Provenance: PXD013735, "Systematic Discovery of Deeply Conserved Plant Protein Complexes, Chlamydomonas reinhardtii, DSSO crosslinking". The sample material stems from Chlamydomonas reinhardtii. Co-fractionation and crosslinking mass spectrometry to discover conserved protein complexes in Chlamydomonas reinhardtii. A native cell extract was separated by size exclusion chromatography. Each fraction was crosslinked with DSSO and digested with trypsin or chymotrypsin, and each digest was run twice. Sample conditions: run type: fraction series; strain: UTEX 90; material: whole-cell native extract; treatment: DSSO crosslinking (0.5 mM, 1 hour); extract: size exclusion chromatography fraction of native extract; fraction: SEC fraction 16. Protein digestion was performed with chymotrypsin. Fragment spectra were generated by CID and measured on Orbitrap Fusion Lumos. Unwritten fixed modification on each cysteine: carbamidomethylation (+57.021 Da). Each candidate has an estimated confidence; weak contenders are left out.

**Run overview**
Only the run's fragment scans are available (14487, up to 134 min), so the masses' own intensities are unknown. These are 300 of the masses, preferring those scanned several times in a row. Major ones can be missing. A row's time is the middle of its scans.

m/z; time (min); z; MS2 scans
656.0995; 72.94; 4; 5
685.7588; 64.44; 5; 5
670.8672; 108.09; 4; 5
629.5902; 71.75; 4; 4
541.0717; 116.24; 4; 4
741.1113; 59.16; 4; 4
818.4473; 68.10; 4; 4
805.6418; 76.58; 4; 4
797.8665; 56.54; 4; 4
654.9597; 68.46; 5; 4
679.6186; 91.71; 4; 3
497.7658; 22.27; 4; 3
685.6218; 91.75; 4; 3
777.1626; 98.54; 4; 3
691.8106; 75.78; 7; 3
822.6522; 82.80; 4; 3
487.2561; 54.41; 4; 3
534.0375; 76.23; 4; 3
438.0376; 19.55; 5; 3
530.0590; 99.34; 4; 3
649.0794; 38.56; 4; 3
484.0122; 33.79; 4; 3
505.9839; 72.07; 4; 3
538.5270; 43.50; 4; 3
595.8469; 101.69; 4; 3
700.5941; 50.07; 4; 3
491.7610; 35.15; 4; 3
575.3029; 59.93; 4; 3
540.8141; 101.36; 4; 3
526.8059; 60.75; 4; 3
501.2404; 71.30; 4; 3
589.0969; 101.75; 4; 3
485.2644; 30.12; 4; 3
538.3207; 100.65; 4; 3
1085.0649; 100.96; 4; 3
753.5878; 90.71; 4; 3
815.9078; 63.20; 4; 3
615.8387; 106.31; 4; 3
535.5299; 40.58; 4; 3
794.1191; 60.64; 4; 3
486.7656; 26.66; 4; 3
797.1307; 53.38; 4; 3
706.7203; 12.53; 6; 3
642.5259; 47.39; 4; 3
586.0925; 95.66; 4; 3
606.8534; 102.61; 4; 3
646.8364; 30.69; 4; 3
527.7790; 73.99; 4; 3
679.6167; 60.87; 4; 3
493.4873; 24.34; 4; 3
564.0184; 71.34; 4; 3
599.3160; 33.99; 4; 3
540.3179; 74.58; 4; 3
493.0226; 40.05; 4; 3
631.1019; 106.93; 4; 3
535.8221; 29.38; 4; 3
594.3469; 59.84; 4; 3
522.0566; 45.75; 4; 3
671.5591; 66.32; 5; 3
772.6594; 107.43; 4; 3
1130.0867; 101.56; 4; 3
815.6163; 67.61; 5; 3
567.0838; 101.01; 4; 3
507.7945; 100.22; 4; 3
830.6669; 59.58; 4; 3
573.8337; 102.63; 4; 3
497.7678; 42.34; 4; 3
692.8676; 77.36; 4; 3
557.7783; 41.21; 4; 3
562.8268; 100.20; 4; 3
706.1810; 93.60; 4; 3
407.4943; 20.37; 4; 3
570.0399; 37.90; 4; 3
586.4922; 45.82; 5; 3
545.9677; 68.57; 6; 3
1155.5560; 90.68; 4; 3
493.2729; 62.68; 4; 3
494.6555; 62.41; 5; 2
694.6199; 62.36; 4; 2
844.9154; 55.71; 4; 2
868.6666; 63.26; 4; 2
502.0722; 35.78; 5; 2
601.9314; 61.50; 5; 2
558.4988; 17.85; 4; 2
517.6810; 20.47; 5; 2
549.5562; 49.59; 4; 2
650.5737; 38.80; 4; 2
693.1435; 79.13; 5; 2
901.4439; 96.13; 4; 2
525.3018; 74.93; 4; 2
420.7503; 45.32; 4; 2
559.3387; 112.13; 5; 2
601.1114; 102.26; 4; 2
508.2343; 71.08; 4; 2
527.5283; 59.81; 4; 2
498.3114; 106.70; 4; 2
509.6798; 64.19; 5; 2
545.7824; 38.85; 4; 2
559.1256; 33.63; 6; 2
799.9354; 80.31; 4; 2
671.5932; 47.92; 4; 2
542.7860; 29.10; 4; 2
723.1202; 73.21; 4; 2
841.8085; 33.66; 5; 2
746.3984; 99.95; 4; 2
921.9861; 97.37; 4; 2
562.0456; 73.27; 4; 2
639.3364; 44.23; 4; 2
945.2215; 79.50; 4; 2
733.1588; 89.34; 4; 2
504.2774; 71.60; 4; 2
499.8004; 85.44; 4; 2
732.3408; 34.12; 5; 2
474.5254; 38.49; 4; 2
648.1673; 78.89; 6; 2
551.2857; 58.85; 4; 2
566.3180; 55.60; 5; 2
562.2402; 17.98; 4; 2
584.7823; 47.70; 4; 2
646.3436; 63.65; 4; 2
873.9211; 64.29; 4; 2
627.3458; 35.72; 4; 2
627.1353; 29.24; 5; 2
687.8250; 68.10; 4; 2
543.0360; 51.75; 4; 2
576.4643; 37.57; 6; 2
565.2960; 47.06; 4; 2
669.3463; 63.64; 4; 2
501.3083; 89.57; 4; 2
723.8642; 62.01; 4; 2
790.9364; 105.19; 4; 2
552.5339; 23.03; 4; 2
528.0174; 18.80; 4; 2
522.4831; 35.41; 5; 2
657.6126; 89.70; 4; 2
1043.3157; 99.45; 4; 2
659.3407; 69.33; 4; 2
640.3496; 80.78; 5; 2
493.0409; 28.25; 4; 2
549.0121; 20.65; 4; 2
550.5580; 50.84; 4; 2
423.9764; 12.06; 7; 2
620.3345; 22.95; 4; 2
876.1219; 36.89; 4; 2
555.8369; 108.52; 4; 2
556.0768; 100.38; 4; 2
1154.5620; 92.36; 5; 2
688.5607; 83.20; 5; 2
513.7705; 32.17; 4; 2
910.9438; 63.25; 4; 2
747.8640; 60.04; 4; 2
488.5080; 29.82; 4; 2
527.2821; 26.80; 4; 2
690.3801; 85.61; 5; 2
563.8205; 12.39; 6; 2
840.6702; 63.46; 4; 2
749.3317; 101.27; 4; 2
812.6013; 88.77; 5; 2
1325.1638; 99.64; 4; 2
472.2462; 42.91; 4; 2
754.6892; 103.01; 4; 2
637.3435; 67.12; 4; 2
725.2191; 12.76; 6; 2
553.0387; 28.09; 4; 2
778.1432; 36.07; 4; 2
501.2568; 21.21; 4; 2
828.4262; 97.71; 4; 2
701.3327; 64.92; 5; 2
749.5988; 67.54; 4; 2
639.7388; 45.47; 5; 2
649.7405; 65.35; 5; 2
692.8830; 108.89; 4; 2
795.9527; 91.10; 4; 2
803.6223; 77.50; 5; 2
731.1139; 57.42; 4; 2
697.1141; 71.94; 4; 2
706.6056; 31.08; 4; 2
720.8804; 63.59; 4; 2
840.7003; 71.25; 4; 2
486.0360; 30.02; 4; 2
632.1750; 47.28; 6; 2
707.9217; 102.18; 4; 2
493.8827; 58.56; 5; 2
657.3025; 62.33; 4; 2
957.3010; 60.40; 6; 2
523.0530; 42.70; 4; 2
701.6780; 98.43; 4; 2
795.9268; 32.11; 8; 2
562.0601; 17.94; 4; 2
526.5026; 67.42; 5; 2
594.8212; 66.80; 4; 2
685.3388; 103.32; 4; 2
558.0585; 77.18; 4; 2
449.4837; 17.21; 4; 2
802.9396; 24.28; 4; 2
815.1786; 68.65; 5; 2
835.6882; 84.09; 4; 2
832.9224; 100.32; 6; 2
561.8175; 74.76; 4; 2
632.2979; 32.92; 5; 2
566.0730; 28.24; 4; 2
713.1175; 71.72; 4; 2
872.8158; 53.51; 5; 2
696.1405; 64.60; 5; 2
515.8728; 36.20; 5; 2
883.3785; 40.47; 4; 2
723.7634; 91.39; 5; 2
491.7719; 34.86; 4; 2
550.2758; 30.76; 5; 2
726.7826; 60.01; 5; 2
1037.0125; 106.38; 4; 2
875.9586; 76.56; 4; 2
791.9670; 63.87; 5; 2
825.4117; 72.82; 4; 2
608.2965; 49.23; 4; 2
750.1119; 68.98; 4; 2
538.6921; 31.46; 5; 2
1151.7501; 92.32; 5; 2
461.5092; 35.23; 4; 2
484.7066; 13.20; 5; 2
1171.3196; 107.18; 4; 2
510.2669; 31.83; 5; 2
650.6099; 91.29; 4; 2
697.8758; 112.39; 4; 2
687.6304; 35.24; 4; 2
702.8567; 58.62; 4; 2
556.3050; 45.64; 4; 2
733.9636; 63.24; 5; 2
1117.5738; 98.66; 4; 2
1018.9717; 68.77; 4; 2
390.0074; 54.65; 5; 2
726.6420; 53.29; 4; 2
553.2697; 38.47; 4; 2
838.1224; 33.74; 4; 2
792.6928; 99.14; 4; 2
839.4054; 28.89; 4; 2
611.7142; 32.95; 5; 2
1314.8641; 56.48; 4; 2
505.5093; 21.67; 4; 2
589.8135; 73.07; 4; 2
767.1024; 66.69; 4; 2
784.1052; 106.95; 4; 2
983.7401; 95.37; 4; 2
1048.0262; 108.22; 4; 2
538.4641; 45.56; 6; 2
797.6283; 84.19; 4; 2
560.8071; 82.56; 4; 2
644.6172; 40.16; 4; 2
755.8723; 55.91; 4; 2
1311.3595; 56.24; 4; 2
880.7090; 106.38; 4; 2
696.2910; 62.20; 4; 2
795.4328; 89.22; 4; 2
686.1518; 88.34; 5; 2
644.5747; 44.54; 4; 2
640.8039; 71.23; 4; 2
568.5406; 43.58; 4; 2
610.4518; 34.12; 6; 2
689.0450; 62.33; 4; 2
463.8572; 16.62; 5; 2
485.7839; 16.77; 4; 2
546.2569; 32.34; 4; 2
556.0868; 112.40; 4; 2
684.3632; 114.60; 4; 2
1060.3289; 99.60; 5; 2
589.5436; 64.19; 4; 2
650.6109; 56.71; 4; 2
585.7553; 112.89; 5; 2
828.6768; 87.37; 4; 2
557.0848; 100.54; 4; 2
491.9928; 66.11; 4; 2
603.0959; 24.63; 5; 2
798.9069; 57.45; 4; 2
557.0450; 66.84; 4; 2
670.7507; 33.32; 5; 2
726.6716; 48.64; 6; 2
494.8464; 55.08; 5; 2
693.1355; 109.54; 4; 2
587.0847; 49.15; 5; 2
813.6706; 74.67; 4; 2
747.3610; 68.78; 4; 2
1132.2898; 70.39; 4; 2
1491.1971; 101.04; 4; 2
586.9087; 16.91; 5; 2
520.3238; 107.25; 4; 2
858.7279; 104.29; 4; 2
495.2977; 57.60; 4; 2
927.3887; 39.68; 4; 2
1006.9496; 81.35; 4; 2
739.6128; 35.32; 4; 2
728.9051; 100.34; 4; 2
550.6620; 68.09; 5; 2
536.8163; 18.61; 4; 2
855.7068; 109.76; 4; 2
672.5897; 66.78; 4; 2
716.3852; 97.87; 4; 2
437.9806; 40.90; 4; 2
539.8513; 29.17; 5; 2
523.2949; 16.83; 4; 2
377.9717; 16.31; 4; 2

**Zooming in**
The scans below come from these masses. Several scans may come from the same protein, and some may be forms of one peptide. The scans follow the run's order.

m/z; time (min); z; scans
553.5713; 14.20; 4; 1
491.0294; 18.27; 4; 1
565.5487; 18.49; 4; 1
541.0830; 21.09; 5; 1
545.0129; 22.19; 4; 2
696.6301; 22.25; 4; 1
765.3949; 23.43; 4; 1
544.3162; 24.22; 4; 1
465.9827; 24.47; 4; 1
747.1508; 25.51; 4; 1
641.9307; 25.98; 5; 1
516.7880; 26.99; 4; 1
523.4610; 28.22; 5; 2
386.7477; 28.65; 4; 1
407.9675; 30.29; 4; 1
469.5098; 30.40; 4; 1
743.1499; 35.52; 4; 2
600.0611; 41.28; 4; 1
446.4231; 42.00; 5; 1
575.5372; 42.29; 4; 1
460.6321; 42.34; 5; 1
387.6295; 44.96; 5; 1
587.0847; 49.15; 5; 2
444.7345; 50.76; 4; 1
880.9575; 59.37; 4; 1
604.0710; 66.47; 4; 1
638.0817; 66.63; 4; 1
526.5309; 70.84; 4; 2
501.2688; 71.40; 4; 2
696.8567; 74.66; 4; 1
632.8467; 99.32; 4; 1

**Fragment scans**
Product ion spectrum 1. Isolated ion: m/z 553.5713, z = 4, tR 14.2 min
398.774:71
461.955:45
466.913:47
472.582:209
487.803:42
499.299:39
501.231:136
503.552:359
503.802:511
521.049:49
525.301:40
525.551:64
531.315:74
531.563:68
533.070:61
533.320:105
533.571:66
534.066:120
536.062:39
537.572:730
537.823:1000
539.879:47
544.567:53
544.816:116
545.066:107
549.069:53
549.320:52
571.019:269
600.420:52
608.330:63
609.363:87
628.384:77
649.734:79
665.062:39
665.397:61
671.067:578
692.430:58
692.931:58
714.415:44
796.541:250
Best candidate: AEGKDAQKKKM[Oxidation]PSPVKRALL
Confidence: probable, 90%
From: Uncharacterized protein (CHLRE_12g494750v5, A8JDN4)
Ions assigned: 600.420 [y5], 796.541 [y7], 398.774 [y7++], 628.384 [y11++], 692.430 [y12++], 461.955 [y12+++], 571.019 [y15+++], 609.363 [y16+++], 671.067 [y18+++], 503.552 [y18++++], 501.231 [b5], 472.582 [b13+++], 537.572 [precursor-CH4SO++++], 549.069 [precursor-H2O++++], 549.320 [precursor-NH3++++], 503.802 [y18++++ iso1], 537.823 [precursor-CH4SO++++ iso1], 692.931 [y12++ iso1]

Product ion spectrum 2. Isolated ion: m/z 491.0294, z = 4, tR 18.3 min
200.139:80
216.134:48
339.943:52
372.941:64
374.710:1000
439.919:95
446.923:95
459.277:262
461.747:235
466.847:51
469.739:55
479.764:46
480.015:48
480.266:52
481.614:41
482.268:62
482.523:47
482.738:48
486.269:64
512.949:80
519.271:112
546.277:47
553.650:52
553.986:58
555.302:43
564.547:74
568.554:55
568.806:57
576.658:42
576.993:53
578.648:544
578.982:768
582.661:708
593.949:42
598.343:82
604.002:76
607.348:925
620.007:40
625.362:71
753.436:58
Best candidate: SKSLVEGKRLDTKCRAL
Confidence: probable, 90%
From: Golgi apparatus protein 1 (CHLRE_01g005050v5, A8JFZ2)
Ions assigned: 519.271 [y4], 374.710 [y6++], 439.919 [y11+++], 553.650 [y14+++], 582.661 [y15+++], 625.362 [y16+++], 216.134 [b2], 607.348 [b11++], 481.614 [b13+++], 479.764 [y8-H2O++], 598.343 [b11-H2O++], 486.269 [int(RLDT)], 546.277 [int(TKCR)], 480.266 [y8-H2O++ iso1], 553.986 [y14+++ iso1]

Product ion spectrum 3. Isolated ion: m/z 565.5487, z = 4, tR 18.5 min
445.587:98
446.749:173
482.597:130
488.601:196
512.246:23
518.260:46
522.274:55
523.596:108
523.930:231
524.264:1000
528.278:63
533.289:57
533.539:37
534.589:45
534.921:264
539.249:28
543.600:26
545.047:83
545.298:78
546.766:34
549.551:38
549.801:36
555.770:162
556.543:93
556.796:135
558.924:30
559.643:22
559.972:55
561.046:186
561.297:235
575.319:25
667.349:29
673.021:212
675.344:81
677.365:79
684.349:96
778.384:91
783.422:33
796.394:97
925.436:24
Best candidate: ELPRGAGDEGKKESKIERLM[Oxidation]
Confidence: probable, 90%
From: DEK-C domain-containing protein (CHLRE_12g513150v5, A8JH97)
Ions assigned: 677.365 [y5], 446.749 [y7++], 575.319 [y9++], 445.587 [y11+++], 488.601 [y12+++], 673.021 [y18+++], 533.289 [y19++++], 796.394 [b8], 925.436 [b9], 684.349 [b13++], 528.278 [b15+++], 778.384 [b8-H2O], 675.344 [b13-H2O++], 549.551 [precursor-CH4SO++++], 561.046 [precursor-H2O++++], 561.297 [precursor-NH3++++], 533.539 [y19++++ iso1], 549.801 [precursor-CH4SO++++ iso1]

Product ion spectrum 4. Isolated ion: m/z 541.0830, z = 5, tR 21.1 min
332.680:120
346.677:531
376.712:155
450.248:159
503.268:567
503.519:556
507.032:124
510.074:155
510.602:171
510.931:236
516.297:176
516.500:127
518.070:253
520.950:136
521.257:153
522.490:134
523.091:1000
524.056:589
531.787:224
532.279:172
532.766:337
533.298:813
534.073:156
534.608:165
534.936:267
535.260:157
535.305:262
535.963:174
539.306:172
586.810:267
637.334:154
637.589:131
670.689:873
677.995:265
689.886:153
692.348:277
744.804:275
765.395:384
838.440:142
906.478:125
Best candidate: HRTAPEPITRSGPEPPPENVNRLH
Confidence: uncertain, 60%
From: Histone deacetylase domain-containing protein (CHLRE_11g477800v5, A0A2K3D8H4), if the peptide is right
Ions assigned: 539.306 [y4], 376.712 [y6++], 586.810 [y10++], 670.689 [y18+++], 692.348 [b6], 346.677 [b6++], 765.395 [b14++], 510.602 [b14+++], 510.931 [b14+++ iso1]

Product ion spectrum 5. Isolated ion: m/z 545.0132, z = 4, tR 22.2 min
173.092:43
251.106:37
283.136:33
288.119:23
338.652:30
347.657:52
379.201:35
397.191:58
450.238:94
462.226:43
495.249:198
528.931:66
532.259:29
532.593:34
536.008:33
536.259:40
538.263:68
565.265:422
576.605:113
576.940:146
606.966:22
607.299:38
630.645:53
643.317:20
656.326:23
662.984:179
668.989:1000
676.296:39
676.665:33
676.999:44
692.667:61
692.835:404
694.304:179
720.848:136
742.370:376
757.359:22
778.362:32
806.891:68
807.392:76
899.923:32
Best candidate: TADAAAACKRPAAEVEDAKTM
Confidence: secure, 99%
From: Fe-assimilating protein 1 (h43, Q9LD42)
Ions assigned: 251.106 [y2], 379.201 [y3], 450.238 [y4], 565.265 [y5], 283.136 [y5++], 694.304 [y6], 347.657 [y6++], 397.191 [y7++], 606.966 [y17+++], 630.645 [y18+++], 668.989 [y19+++], 692.667 [y20+++], 173.092 [b2], 288.119 [b3], 692.835 [b14++], 462.226 [b14+++], 742.370 [b15++], 495.249 [b15+++], 806.891 [b16++], 538.263 [b16+++], 576.605 [b17+++], 899.923 [b18++], 676.665 [b20+++], 676.296 [y6-H2O], 338.652 [y6-H2O++], 576.940 [b17+++ iso1], 607.299 [y17+++ iso1], 676.999 [b20+++ iso1], 807.392 [b16++ iso1]

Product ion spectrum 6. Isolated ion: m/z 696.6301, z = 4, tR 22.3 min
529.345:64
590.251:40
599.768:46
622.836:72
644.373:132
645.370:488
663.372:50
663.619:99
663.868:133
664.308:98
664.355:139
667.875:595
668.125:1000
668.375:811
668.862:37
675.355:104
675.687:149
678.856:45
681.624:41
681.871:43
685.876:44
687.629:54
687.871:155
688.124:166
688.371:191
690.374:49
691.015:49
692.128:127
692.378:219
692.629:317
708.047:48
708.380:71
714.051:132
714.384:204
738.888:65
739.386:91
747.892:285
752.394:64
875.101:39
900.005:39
Best candidate: DNRTRKTNPKAPDFVRKDDRAVAL
Confidence: uncertain, 60%
From: 38 kDa RNA-binding protein (RB38, Q6EMK7), if the peptide is right
Ions assigned: 529.345 [y5], 644.373 [y6], 645.370 [y11++], 667.875 [y23++++], 690.374 [b12++], 747.892 [b13++], 714.051 [b18+++], 752.394 [b19+++], 681.871 [b12-NH3++], 738.888 [b13-H2O++], 739.386 [b13-NH3++], 692.128 [precursor-H2O++++], 692.378 [precursor-NH3++++], 668.125 [y23++++ iso1], 668.375 [y23++++ iso2], 692.629 [precursor-NH3++++ iso1], 714.384 [b18+++ iso1]

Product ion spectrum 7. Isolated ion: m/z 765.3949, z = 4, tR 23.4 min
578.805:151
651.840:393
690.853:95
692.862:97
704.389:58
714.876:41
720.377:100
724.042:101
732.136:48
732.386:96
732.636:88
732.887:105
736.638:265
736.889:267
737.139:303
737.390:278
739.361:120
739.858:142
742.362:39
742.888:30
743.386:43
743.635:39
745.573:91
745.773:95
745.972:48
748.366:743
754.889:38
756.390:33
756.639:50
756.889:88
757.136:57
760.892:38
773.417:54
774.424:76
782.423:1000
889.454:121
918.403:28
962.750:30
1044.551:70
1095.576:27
Best candidate: DNRNNKQTPKSPDFRKKDDRTQALW
Confidence: probable, 90%
From: 38 kDa RNA-binding protein (RB38, Q6EMK7)
Ions assigned: 774.424 [y6], 889.454 [y7], 782.423 [y12++], 1044.551 [y17++], 736.638 [y24++++], 742.362 [b6], 690.853 [b12++], 748.366 [b13++], 724.042 [b18+++], 773.417 [y12-H2O++], 739.361 [b13-H2O++], 739.858 [b13-NH3++], 760.892 [precursor-H2O++++], 736.889 [y24++++ iso1], 737.139 [y24++++ iso2], 737.390 [y24++++ iso3]

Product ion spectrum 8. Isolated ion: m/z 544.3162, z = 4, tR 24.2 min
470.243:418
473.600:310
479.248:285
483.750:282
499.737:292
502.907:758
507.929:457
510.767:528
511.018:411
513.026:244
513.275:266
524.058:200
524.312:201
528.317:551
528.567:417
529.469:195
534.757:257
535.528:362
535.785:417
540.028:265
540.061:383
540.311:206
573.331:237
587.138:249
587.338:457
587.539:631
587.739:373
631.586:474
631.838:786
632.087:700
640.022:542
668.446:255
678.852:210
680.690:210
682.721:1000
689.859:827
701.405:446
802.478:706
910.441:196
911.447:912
Best candidate: KKVAAAVKGVLSAM[Oxidation]GRRSSEL
Confidence: uncertain, 60%
From: Fe-assimilating protein 1 (h43, Q9LD42), if the peptide is right
Ions assigned: 689.859 [y13++], 640.022 [y19+++], 682.721 [y20+++], 668.446 [b7], 528.317 [precursor-CH4SO++++], 540.061 [precursor-NH3++++], 528.567 [precursor-CH4SO++++ iso1], 540.311 [precursor-NH3++++ iso1]

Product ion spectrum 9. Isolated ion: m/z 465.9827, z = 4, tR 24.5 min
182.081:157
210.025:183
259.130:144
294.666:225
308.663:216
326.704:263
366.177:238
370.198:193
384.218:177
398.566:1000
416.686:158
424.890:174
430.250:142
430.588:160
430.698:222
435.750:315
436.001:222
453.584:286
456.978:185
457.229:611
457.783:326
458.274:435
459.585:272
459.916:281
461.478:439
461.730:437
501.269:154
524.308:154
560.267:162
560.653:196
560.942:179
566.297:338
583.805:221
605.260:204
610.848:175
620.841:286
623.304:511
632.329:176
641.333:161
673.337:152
Best candidate: HLHEVDEAYN[Deamidated]KIKTY
Confidence: secure, 98%
From: Fe-assimilating protein 1 (h43, Q9LD42)
Ions assigned: 182.081 [y1], 524.308 [y4], 326.704 [y5++], 384.218 [y6++], 501.269 [y8++], 623.304 [y10++], 259.130 [b4++], 308.663 [b5++], 366.177 [b6++], 430.698 [b7++], 605.260 [b10++], 370.198 [b3-H2O], 461.478 [precursor-H2O++++], 461.730 [precursor-NH3++++]

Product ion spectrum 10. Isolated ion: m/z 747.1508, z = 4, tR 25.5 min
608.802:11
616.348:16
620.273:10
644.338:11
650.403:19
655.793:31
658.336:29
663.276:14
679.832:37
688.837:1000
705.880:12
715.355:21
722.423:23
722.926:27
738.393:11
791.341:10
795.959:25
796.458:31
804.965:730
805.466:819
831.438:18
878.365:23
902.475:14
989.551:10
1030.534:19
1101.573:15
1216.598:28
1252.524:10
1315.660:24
Best candidate: QERQSNPAPPRDPRLPPKPKGQTVGSF with an M+1 precursor
Confidence: uncertain, 60%
From: Protoporphyrinogen oxidase (Ppx1, Q9T0P9), if the peptide is right
Ions assigned: 804.965 [y15++], 688.837 [b12++], 902.475 [y9-H2O], 795.959 [y15-H2O++], 796.458 [y15-NH3++], 679.832 [b12-H2O++], 805.466 [y15++ iso1]

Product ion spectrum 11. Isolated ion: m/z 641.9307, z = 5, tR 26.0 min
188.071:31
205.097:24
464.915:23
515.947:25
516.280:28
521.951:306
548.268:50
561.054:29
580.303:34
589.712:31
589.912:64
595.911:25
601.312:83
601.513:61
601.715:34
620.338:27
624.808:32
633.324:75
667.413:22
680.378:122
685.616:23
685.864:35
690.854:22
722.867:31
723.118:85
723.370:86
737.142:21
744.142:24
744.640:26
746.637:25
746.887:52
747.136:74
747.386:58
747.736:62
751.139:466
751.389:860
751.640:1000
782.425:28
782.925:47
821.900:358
Best candidate: FDNRNNKQTPKSPDFRKKDDRTQALW
Confidence: uncertain, 60%
From: 38 kDa RNA-binding protein (RB38, Q6EMK7), if the peptide is right
Ions assigned: 205.097 [y1], 782.425 [y12++], 521.951 [y12+++], 821.900 [b14++], 548.268 [b14+++], 782.925 [y12++ iso1]

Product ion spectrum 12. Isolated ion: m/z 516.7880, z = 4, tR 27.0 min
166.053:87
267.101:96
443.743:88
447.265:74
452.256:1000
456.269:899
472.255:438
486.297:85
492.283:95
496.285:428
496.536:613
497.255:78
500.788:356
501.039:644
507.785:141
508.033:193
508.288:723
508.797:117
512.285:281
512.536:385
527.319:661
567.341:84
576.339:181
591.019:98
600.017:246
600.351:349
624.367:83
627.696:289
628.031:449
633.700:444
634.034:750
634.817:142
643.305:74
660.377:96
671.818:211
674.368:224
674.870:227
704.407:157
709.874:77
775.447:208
Best candidate: unassigned

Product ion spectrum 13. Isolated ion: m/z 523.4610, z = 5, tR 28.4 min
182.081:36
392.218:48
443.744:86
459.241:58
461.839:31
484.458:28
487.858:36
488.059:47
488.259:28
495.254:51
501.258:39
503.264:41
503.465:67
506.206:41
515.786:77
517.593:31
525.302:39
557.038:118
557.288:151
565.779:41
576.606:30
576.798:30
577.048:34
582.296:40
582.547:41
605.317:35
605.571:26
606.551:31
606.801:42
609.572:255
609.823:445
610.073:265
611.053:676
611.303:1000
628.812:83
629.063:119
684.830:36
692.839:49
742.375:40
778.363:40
Relative to scan 5, the neutral mass is about 436.24 Da heavier. Shared peaks include that scan's b14++, b15++, b15+++ and b17+++. Shifted by that mass, divided by the ion's charge: scan 5's y5++ to 501.258 (y9++ here), y6++ to 565.779 (y10++ here).
Best candidate: TADAAAACKRPAAEVEDAKTM[Oxidation]IAVH
Confidence: uncertain, 60%
From: Fe-assimilating protein 1 (h43, Q9LD42), if the peptide is right
Ions assigned: 443.744 [y8++], 501.258 [y9++], 565.779 [y10++], 557.288 [b11++], 692.839 [b14++], 742.375 [b15++], 495.254 [b15+++], 576.606 [b17+++], 606.801 [y11-NH3++]

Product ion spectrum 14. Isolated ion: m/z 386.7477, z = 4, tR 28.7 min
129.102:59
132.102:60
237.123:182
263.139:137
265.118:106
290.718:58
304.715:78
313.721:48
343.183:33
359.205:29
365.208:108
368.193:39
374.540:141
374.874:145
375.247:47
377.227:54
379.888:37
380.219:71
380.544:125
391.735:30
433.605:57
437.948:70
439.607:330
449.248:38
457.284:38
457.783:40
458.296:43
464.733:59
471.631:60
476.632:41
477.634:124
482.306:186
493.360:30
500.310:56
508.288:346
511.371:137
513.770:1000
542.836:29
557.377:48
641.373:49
Best candidate: VKLRICTKAIKTL
Confidence: probable, 90%
From: Large ribosomal subunit protein bL28c (CHLRE_06g265800v5, A8HWS8)
Ions assigned: 132.102 [y1], 439.607 [y11+++], 482.306 [y12+++], 500.310 [b8++], 437.948 [b11+++], 471.631 [b12+++], 377.227 [b6-NH3++]

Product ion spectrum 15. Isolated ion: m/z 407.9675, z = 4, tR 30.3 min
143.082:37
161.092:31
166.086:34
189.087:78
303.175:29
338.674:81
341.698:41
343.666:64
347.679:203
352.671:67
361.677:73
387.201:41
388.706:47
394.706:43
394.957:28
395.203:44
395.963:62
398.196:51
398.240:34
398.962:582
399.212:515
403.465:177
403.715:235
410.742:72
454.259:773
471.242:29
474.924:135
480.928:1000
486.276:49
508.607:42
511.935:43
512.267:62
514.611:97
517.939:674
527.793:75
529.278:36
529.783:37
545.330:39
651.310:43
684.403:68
Best candidate: STGKNSFSGLARRTF
Confidence: probable, 90%
From: Fe-assimilating protein 1 (h43, Q9LD42)
Ions assigned: 166.086 [y1], 410.742 [y7++], 454.259 [y8++], 303.175 [y8+++], 527.793 [y9++], 480.928 [y13+++], 514.611 [y14+++], 189.087 [b2], 361.677 [b7++], 352.671 [b7-H2O++], 161.092 [a2], 403.465 [precursor-H2O++++], 403.715 [precursor-NH3++++], 387.201 [int(GKNS)]

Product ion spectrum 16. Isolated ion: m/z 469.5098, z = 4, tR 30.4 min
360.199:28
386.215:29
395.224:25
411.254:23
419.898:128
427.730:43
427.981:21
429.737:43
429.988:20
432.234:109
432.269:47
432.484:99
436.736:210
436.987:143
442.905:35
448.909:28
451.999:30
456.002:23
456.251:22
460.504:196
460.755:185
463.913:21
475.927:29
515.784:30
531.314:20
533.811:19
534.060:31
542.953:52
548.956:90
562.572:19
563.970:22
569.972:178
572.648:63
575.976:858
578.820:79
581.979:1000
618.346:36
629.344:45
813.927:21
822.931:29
Best candidate: LHSQRHVGAAVTSVNSVL
Confidence: probable, 90%
From: superoxide dismutase (MSD3, A8J3M8)
Ions assigned: 531.314 [y5], 618.346 [y6], 429.737 [b7++], 578.820 [b11++], 386.215 [b11+++], 629.344 [b12++], 419.898 [b12+++], 448.909 [b13+++], 822.931 [b16++], 548.956 [b16+++], 581.979 [b17+++], 813.927 [b16-H2O++]

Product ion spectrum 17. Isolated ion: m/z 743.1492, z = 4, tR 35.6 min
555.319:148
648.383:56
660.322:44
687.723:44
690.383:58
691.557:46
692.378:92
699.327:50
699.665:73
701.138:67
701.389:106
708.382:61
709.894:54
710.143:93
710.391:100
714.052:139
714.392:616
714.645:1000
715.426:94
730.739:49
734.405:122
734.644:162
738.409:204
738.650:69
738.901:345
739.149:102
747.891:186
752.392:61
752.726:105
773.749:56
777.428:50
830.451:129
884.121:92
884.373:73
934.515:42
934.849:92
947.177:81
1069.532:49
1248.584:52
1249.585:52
Best candidate: DNRTRKTNPKAPDFVRKDDRAVALW
Confidence: uncertain, 60%
From: 38 kDa RNA-binding protein (RB38, Q6EMK7), if the peptide is right
Ions assigned: 715.426 [y6], 830.451 [y7], 738.409 [y12++], 714.392 [y24++++], 690.383 [b12++], 747.891 [b13++], 714.052 [b18+++], 752.392 [b19+++], 738.650 [precursor-H2O++++], 738.901 [precursor-NH3++++], 714.645 [y24++++ iso1], 739.149 [precursor-NH3++++ iso1], 752.726 [b19+++ iso1]

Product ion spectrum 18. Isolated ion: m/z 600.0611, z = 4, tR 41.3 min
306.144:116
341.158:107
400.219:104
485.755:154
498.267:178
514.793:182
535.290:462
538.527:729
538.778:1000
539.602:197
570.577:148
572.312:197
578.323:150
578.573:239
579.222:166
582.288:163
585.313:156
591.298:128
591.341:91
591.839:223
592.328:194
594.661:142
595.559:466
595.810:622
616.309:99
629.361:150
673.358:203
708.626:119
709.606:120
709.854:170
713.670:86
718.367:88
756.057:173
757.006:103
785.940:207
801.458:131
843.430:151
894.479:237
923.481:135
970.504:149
Best candidate: NAQLERERQEALAAATGGGAAAGGK
Confidence: uncertain, 40%
From: Histone deacetylase domain-containing protein (CHLRE_11g477800v5, A0A2K3D8H4), if the peptide is right
Ions assigned: 572.312 [y15++], 843.430 [y19++], 595.559 [precursor-H2O++++], 595.810 [precursor-NH3++++]

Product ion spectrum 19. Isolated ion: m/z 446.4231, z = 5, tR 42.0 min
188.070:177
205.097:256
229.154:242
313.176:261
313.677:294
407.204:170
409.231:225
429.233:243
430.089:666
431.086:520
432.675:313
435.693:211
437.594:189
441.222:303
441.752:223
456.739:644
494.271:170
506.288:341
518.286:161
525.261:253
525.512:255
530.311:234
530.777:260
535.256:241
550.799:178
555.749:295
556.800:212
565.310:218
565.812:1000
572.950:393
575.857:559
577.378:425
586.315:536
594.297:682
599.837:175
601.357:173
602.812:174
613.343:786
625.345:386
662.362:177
Best candidate: CKRPAAEVEDAKTM[Oxidation]IAVHW
Confidence: probable, 85%
From: Fe-assimilating protein 1 (h43, Q9LD42)
Ions assigned: 205.097 [y1], 441.222 [y3], 625.345 [y5], 313.176 [y5++], 594.297 [y10++], 407.204 [b7++], 456.739 [b8++], 535.256 [b14+++], 572.950 [b15+++], 525.261 [b4-NH3]

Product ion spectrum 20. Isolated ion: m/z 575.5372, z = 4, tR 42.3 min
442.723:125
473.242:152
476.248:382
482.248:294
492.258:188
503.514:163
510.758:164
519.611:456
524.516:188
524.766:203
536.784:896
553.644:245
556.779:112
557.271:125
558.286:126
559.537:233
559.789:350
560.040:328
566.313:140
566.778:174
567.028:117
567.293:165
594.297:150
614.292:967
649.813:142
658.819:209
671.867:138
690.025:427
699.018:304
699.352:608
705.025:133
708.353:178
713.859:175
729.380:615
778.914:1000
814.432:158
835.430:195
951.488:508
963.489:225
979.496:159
Relative to scan 19, the neutral mass is about 71.04 Da heavier. Recurring here: that scan's y10++. Moved by the same mass, divided by the ion's charge: that scan's b7++ to 442.723 (b8++ here), b8++ to 492.258 (b9++ here).
Best candidate: ACKRPAAEVEDAKTM[Oxidation]IAVHW
Confidence: probable, 90%
From: Fe-assimilating protein 1 (h43, Q9LD42)
Ions assigned: 536.784 [y9++], 594.297 [y10++], 658.819 [y11++], 708.353 [y12++], 690.025 [y18+++], 442.723 [b8++], 492.258 [b9++], 556.779 [b10++], 614.292 [b11++], 649.813 [b12++], 713.859 [b13++], 979.496 [b18++], 699.018 [b19+++], 699.352 [y12-H2O++], 559.537 [precursor-CH4SO++++], 559.789 [precursor-CH4SO++++ iso1], 560.040 [precursor-CH4SO++++ iso2]

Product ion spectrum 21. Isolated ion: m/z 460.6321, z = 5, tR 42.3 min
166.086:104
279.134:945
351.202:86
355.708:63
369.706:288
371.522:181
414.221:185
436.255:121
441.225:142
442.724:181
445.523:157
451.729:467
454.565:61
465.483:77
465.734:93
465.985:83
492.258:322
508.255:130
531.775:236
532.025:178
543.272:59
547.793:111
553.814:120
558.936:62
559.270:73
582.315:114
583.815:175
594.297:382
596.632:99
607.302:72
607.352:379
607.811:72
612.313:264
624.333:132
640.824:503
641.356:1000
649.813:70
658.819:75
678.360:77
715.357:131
The same neutral mass as scan 20, at another charge and at about the same time. The peaks in common include scan 20's b8++, b9++, b12++, y10++ and y11++.
Best candidate: ACKRPAAEVEDAKTM[Oxidation]IAVHW
Confidence: probable, 90%
From: Fe-assimilating protein 1 (h43, Q9LD42)
Ions assigned: 441.225 [y3], 594.297 [y10++], 658.819 [y11++], 442.724 [b8++], 492.258 [b9++], 371.522 [b10+++], 649.813 [b12++], 558.936 [b15+++], 596.632 [b16+++], 559.270 [b15+++ iso1]

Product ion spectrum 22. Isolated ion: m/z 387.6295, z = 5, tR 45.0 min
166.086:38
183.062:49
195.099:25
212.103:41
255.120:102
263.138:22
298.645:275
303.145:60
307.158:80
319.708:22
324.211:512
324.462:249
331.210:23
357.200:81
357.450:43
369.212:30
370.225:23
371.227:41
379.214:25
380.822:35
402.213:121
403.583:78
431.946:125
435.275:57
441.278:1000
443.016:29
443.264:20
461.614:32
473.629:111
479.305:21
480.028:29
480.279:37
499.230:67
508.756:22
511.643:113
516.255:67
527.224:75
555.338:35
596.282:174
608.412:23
Best candidate: VIKPGKGTKLGEIPNVHF
Confidence: probable, 90%
From: DEK-C domain-containing protein (CHLRE_12g513150v5, A8JH97)
Ions assigned: 166.086 [y1], 303.145 [y2], 402.213 [y3], 516.255 [y4], 307.158 [y5++], 403.583 [b12+++], 441.278 [b13+++], 473.629 [b14+++], 511.643 [b15+++], 499.230 [y4-NH3], 596.282 [y5-NH3], 298.645 [y5-NH3++], 212.103 [int(PN)]

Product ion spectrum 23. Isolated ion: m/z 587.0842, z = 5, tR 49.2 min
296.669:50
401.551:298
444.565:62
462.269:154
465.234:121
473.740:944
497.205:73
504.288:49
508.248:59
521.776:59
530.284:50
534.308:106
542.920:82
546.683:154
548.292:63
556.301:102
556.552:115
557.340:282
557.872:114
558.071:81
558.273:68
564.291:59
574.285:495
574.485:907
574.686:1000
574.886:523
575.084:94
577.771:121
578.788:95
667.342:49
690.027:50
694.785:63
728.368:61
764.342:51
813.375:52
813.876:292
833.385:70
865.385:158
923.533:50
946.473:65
Best candidate: TRAARDIRFDEVLASSCM[Oxidation]EDRNRF
Confidence: uncertain, 60%
From: Golgi apparatus protein 1 (CHLRE_01g005050v5, A8JFZ2), if the peptide is right
Ions assigned: 296.669 [y4++], 694.785 [y11++], 865.385 [y14++], 401.551 [b10+++], 444.565 [b11+++], 833.385 [y14-CH4SO++], 574.285 [precursor-CH4SO^5], 574.485 [precursor-CH4SO^5 iso1], 574.686 [precursor-CH4SO^5 iso2], 574.886 [precursor-CH4SO^5 iso3]

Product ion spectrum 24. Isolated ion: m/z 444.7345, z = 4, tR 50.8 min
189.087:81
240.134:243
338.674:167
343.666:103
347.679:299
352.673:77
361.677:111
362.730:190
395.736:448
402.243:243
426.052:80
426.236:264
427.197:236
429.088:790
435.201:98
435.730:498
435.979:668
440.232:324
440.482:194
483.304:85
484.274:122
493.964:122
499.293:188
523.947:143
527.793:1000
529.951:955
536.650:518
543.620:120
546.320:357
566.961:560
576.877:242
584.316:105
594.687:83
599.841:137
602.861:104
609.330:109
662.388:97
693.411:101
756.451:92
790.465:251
Compared with scan 15, this peptide measures about 147.07 Da heavier. Shared peaks include that scan's b2 and b7++. Moved by the same mass, divided by the ion's charge: that scan's y7++ to 484.274 (y8++ here), y8++ to 527.793 (y9++ here), y13+++ to 529.951 (y14+++ here).
Best candidate: STGKNSFSGLARRTFF
Confidence: uncertain, 60%
From: Fe-assimilating protein 1 (h43, Q9LD42), if the peptide is right
Ions assigned: 484.274 [y8++], 527.793 [y9++], 529.951 [y14+++], 189.087 [b2], 361.677 [b7++], 352.673 [b7-H2O++], 440.232 [precursor-H2O++++], 440.482 [precursor-NH3++++]

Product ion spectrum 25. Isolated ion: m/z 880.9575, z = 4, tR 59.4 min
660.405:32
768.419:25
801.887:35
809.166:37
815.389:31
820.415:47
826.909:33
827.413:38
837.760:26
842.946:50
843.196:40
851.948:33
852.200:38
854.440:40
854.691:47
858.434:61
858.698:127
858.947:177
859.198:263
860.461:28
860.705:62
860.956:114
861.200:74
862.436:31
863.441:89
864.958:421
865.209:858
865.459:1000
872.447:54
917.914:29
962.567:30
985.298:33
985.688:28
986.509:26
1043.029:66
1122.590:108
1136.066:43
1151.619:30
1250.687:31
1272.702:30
Best candidate: SAM[Oxidation]GRRSSELGAPQSAIIAANWKCSSKTLRSIA
Confidence: probable, 90%
From: Fe-assimilating protein 1 (h43, Q9LD42)
Ions assigned: 660.405 [y6], 962.567 [y9], 1122.590 [y10], 1250.687 [y11], 1151.619 [y21++], 859.198 [y32++++], 801.887 [b16++], 858.434 [b17++], 1043.029 [b21++], 1136.066 [b22++], 864.958 [precursor-CH4SO++++], 865.209 [precursor-CH4SO++++ iso1], 865.459 [precursor-CH4SO++++ iso2]

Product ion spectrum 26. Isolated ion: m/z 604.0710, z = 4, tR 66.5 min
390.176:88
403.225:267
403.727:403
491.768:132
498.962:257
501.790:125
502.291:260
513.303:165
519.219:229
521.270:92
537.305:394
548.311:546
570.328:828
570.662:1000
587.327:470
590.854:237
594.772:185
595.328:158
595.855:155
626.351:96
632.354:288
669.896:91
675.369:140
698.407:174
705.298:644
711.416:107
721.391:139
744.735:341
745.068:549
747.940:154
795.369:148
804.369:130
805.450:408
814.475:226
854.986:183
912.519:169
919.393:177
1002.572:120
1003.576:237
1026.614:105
Best candidate: TTDKTRRGVPILGVDVWEHAY
Confidence: probable, 90%
From: superoxide dismutase (MSD3, A8J3M8)
Ions assigned: 390.176 [y3], 519.219 [y4], 705.298 [y5], 804.369 [y6], 919.393 [y7], 669.896 [b12++], 698.407 [b13++], 747.940 [b14++], 498.962 [b14+++], 805.450 [b15++], 537.305 [b15+++], 854.986 [b16++], 570.328 [b16+++], 632.354 [b17+++], 675.369 [b18+++], 744.735 [b20+++], 570.662 [b16+++ iso1], 745.068 [b20+++ iso1]

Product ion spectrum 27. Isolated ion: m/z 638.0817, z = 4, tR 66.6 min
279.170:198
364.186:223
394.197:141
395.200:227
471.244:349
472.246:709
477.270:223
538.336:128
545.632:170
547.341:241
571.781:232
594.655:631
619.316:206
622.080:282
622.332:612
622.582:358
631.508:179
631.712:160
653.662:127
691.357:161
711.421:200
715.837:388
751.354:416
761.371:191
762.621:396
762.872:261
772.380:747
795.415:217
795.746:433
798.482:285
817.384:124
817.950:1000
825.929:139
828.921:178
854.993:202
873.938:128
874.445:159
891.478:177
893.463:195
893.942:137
Best candidate: VEAM[Oxidation]RREAAAAEELIEAEKAAKF
Confidence: uncertain, 60%
From: Uncharacterized protein (CHLRE_06g278255v5, A0A2K3DPC8), if the peptide is right
Ions assigned: 893.463 [y8], 715.837 [b13++], 772.380 [b14++], 828.921 [b15++], 795.415 [b22+++], 622.080 [precursor-CH4SO++++], 622.332 [precursor-CH4SO++++ iso1], 622.582 [precursor-CH4SO++++ iso2], 795.746 [b22+++ iso1]

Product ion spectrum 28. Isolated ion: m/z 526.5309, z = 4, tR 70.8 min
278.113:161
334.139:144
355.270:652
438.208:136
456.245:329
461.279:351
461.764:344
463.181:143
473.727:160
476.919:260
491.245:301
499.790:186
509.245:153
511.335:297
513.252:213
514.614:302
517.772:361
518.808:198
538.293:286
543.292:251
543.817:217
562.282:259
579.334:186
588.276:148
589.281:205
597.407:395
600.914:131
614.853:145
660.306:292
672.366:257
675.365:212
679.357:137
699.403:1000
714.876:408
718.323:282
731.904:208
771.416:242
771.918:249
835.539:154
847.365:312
Best candidate: AGKDTSSLDAAIRAALADGKAT
Confidence: probable, 90%
From: Fe-assimilating protein 1 (h43, Q9LD42)
Ions assigned: 491.245 [y5], 562.282 [y6], 675.365 [y7], 543.817 [y11++], 579.334 [y12++], 614.853 [y13++], 672.366 [y14++], 438.208 [b9++], 473.727 [b10++], 509.245 [b11++], 679.357 [b14++], 714.876 [b15++], 476.919 [b15+++], 771.416 [b16++], 514.614 [b16+++], 538.293 [b17+++], 771.918 [b16++ iso1]

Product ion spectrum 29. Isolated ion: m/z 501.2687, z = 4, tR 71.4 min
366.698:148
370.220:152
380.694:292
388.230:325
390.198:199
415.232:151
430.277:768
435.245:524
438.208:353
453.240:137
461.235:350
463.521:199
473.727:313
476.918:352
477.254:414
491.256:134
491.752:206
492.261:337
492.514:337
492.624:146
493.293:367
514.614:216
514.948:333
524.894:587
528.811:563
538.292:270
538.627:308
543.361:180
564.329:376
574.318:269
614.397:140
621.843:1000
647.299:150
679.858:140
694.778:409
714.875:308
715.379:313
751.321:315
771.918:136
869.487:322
Relative to scan 28, the neutral mass is about 101.05 Da lighter. Recurring here: scan 28's b9++, b10++, b15++, b15+++, b16+++ and b17+++. Shifted by that mass, divided by the ion's charge: scan 28's y5 to 390.198 (y4 here), y6 to 461.235 (y5 here), y7 to 574.318 (y6 here), y11++ to 493.293 (y10++ here), y12++ to 528.811 (y11++ here).
Best candidate: AGKDTSSLDAAIRAALADGKA
Confidence: probable, 90%
From: Fe-assimilating protein 1 (h43, Q9LD42)
Ions assigned: 390.198 [y4], 461.235 [y5], 574.318 [y6], 493.293 [y10++], 528.811 [y11++], 564.329 [y12++], 621.843 [y13++], 647.299 [b7], 380.694 [b8++], 438.208 [b9++], 473.727 [b10++], 453.240 [b14+++], 714.875 [b15++], 476.918 [b15+++], 514.614 [b16+++], 538.292 [b17+++], 477.254 [b15+++ iso1], 514.948 [b16+++ iso1], 538.627 [b17+++ iso1], 715.379 [b15++ iso1]

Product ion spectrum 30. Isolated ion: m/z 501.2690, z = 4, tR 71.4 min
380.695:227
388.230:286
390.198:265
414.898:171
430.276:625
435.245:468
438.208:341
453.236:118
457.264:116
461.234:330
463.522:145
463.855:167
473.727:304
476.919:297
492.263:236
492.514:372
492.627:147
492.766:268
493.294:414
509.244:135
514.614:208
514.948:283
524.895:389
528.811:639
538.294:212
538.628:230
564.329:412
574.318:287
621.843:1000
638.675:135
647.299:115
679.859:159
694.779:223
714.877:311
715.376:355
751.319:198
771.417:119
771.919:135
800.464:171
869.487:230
Same precursor as scan 29 and at about the same time. Shared peaks include scan 29's b17+++, y4, y5, y6, y10++, y11++, y12++ and y13++.
Best candidate: AGKDTSSLDAAIRAALADGKA
Confidence: probable, 90%
From: Fe-assimilating protein 1 (h43, Q9LD42)
Ions assigned: 390.198 [y4], 461.234 [y5], 574.318 [y6], 493.294 [y10++], 528.811 [y11++], 564.329 [y12++], 621.843 [y13++], 414.898 [y13+++], 647.299 [b7], 380.695 [b8++], 438.208 [b9++], 473.727 [b10++], 509.244 [b11++], 453.236 [b14+++], 714.877 [b15++], 476.919 [b15+++], 771.417 [b16++], 514.614 [b16+++], 538.294 [b17+++], 514.948 [b16+++ iso1], 538.628 [b17+++ iso1], 715.376 [b15++ iso1], 771.919 [b16++ iso1]

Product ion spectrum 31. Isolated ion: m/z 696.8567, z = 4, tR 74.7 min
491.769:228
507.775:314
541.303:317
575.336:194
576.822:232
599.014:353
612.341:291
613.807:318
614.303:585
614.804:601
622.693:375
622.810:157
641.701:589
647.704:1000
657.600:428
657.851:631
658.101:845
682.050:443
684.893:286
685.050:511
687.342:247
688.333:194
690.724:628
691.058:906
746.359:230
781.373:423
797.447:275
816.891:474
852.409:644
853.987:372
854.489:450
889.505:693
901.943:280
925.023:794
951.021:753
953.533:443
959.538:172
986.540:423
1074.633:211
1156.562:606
Best candidate: KAQLAEAAQAVAAAQAEAAEARARAEAM[Oxidation]
Confidence: uncertain, 60%
From: Uncharacterized protein (CHLRE_12g522800v5, A0A2K3D465), if the peptide is right
Ions assigned: 781.373 [y15++], 816.891 [y16++], 852.409 [y17++], 901.943 [y18++], 491.769 [b10++], 541.303 [b11++], 576.822 [b12++], 612.341 [b13++]

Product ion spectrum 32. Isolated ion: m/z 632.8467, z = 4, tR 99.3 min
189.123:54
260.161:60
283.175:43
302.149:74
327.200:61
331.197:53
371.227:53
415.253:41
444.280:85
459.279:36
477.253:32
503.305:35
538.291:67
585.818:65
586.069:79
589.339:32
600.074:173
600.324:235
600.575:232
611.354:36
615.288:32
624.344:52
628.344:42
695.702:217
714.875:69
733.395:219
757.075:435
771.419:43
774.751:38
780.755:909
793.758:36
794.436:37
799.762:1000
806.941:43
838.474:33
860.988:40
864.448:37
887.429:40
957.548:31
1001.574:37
Against scan 28, the neutral mass is about 425.26 Da heavier. Shared peaks include that scan's b15++, b16++ and b17+++.
Best candidate: AGKDTSSLDAAIRAALADGKATLAAGL
Confidence: probable, 90%
From: Fe-assimilating protein 1 (h43, Q9LD42)
Ions assigned: 189.123 [y2], 260.161 [y3], 331.197 [y4], 444.280 [y5], 714.875 [b15++], 771.419 [b16++], 806.941 [b17++], 538.291 [b17+++], 864.448 [b18++], 695.702 [b22+++], 733.395 [b23+++], 757.075 [b24+++], 780.755 [b25+++], 799.762 [b26+++], 628.344 [precursor-H2O++++], 327.200 [int(AALA)]

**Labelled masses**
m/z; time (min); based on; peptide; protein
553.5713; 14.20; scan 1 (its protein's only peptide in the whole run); AEGKDAQKKKM[Oxidation]PSPVKRALL; Uncharacterized protein (A8JDN4) (rests on one peptide)
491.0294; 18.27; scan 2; SKSLVEGKRLDTKCRAL; Golgi apparatus protein 1 (A8JFZ2)
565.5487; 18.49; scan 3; ELPRGAGDEGKKESKIERLM[Oxidation]; DEK-C domain-containing protein (A8JH97)
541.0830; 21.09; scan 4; HRTAPEPITRSGPEPPPENVNRLH (uncertain); Histone deacetylase domain-containing protein (A0A2K3D8H4), if the peptide is right
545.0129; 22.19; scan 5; TADAAAACKRPAAEVEDAKTM; h43
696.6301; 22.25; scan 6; DNRTRKTNPKAPDFVRKDDRAVAL (uncertain); RB38, if the peptide is right
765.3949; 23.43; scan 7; DNRNNKQTPKSPDFRKKDDRTQALW; RB38
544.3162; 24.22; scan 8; KKVAAAVKGVLSAM[Oxidation]GRRSSEL (uncertain); h43, if the peptide is right
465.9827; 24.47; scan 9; HLHEVDEAYN[Deamidated]KIKTY; h43
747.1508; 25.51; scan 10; QERQSNPAPPRDPRLPPKPKGQTVGSF with an M+1 precursor (uncertain); Ppx1, if the peptide is right
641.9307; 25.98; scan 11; FDNRNNKQTPKSPDFRKKDDRTQALW (uncertain); RB38, if the peptide is right
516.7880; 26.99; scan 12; unknown; -
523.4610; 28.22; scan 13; TADAAAACKRPAAEVEDAKTM[Oxidation]IAVH (uncertain); h43, if the peptide is right
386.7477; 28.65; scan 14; VKLRICTKAIKTL; Large ribosomal subunit protein bL28c (A8HWS8)
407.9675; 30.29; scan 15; STGKNSFSGLARRTF; h43
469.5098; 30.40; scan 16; LHSQRHVGAAVTSVNSVL; MSD3
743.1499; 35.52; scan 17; DNRTRKTNPKAPDFVRKDDRAVALW (uncertain); RB38, if the peptide is right
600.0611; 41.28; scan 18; NAQLERERQEALAAATGGGAAAGGK (only a guess); Histone deacetylase domain-containing protein (A0A2K3D8H4), if the peptide is right
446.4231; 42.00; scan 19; CKRPAAEVEDAKTM[Oxidation]IAVHW; h43
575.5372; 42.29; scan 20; ACKRPAAEVEDAKTM[Oxidation]IAVHW; h43
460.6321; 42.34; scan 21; ACKRPAAEVEDAKTM[Oxidation]IAVHW; h43
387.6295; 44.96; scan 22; VIKPGKGTKLGEIPNVHF; DEK-C domain-containing protein (A8JH97)
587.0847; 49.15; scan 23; TRAARDIRFDEVLASSCM[Oxidation]EDRNRF (uncertain); Golgi apparatus protein 1 (A8JFZ2), if the peptide is right
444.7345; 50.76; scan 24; STGKNSFSGLARRTFF (uncertain); h43, if the peptide is right
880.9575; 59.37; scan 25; SAM[Oxidation]GRRSSELGAPQSAIIAANWKCSSKTLRSIA; h43
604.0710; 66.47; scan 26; TTDKTRRGVPILGVDVWEHAY; MSD3
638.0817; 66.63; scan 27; VEAM[Oxidation]RREAAAAEELIEAEKAAKF (uncertain); Uncharacterized protein (A0A2K3DPC8), if the peptide is right
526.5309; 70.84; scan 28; AGKDTSSLDAAIRAALADGKAT; h43
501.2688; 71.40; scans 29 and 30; AGKDTSSLDAAIRAALADGKA; h43
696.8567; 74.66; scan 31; KAQLAEAAQAVAAAQAEAAEARARAEAM[Oxidation] (uncertain); Uncharacterized protein (A0A2K3D465), if the peptide is right
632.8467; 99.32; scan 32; AGKDTSSLDAAIRAALADGKATLAAGL; h43

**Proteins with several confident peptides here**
- Scans 3 and 22: 2 peptides of DEK-C domain-containing protein (CHLRE_12g513150v5, A8JH97). These scans cover residues 69-86 and 159-178 of its 484 residues.
- Scans 5, 9, 15, 19, 20, 21, 25, 28, 29, 30 and 32: 9 peptides of Fe-assimilating protein 1 (h43, Q9LD42). These scans cover residues 66-80, 102-128, 137-151, 262-287 and 330-362 of its 362 residues. Scans 8, 13 and 24 may belong here too.
- Scans 16 and 26: 2 peptides of superoxide dismutase (MSD3, A8J3M8). These scans cover residues 68-85 and 226-246 of its 287 residues.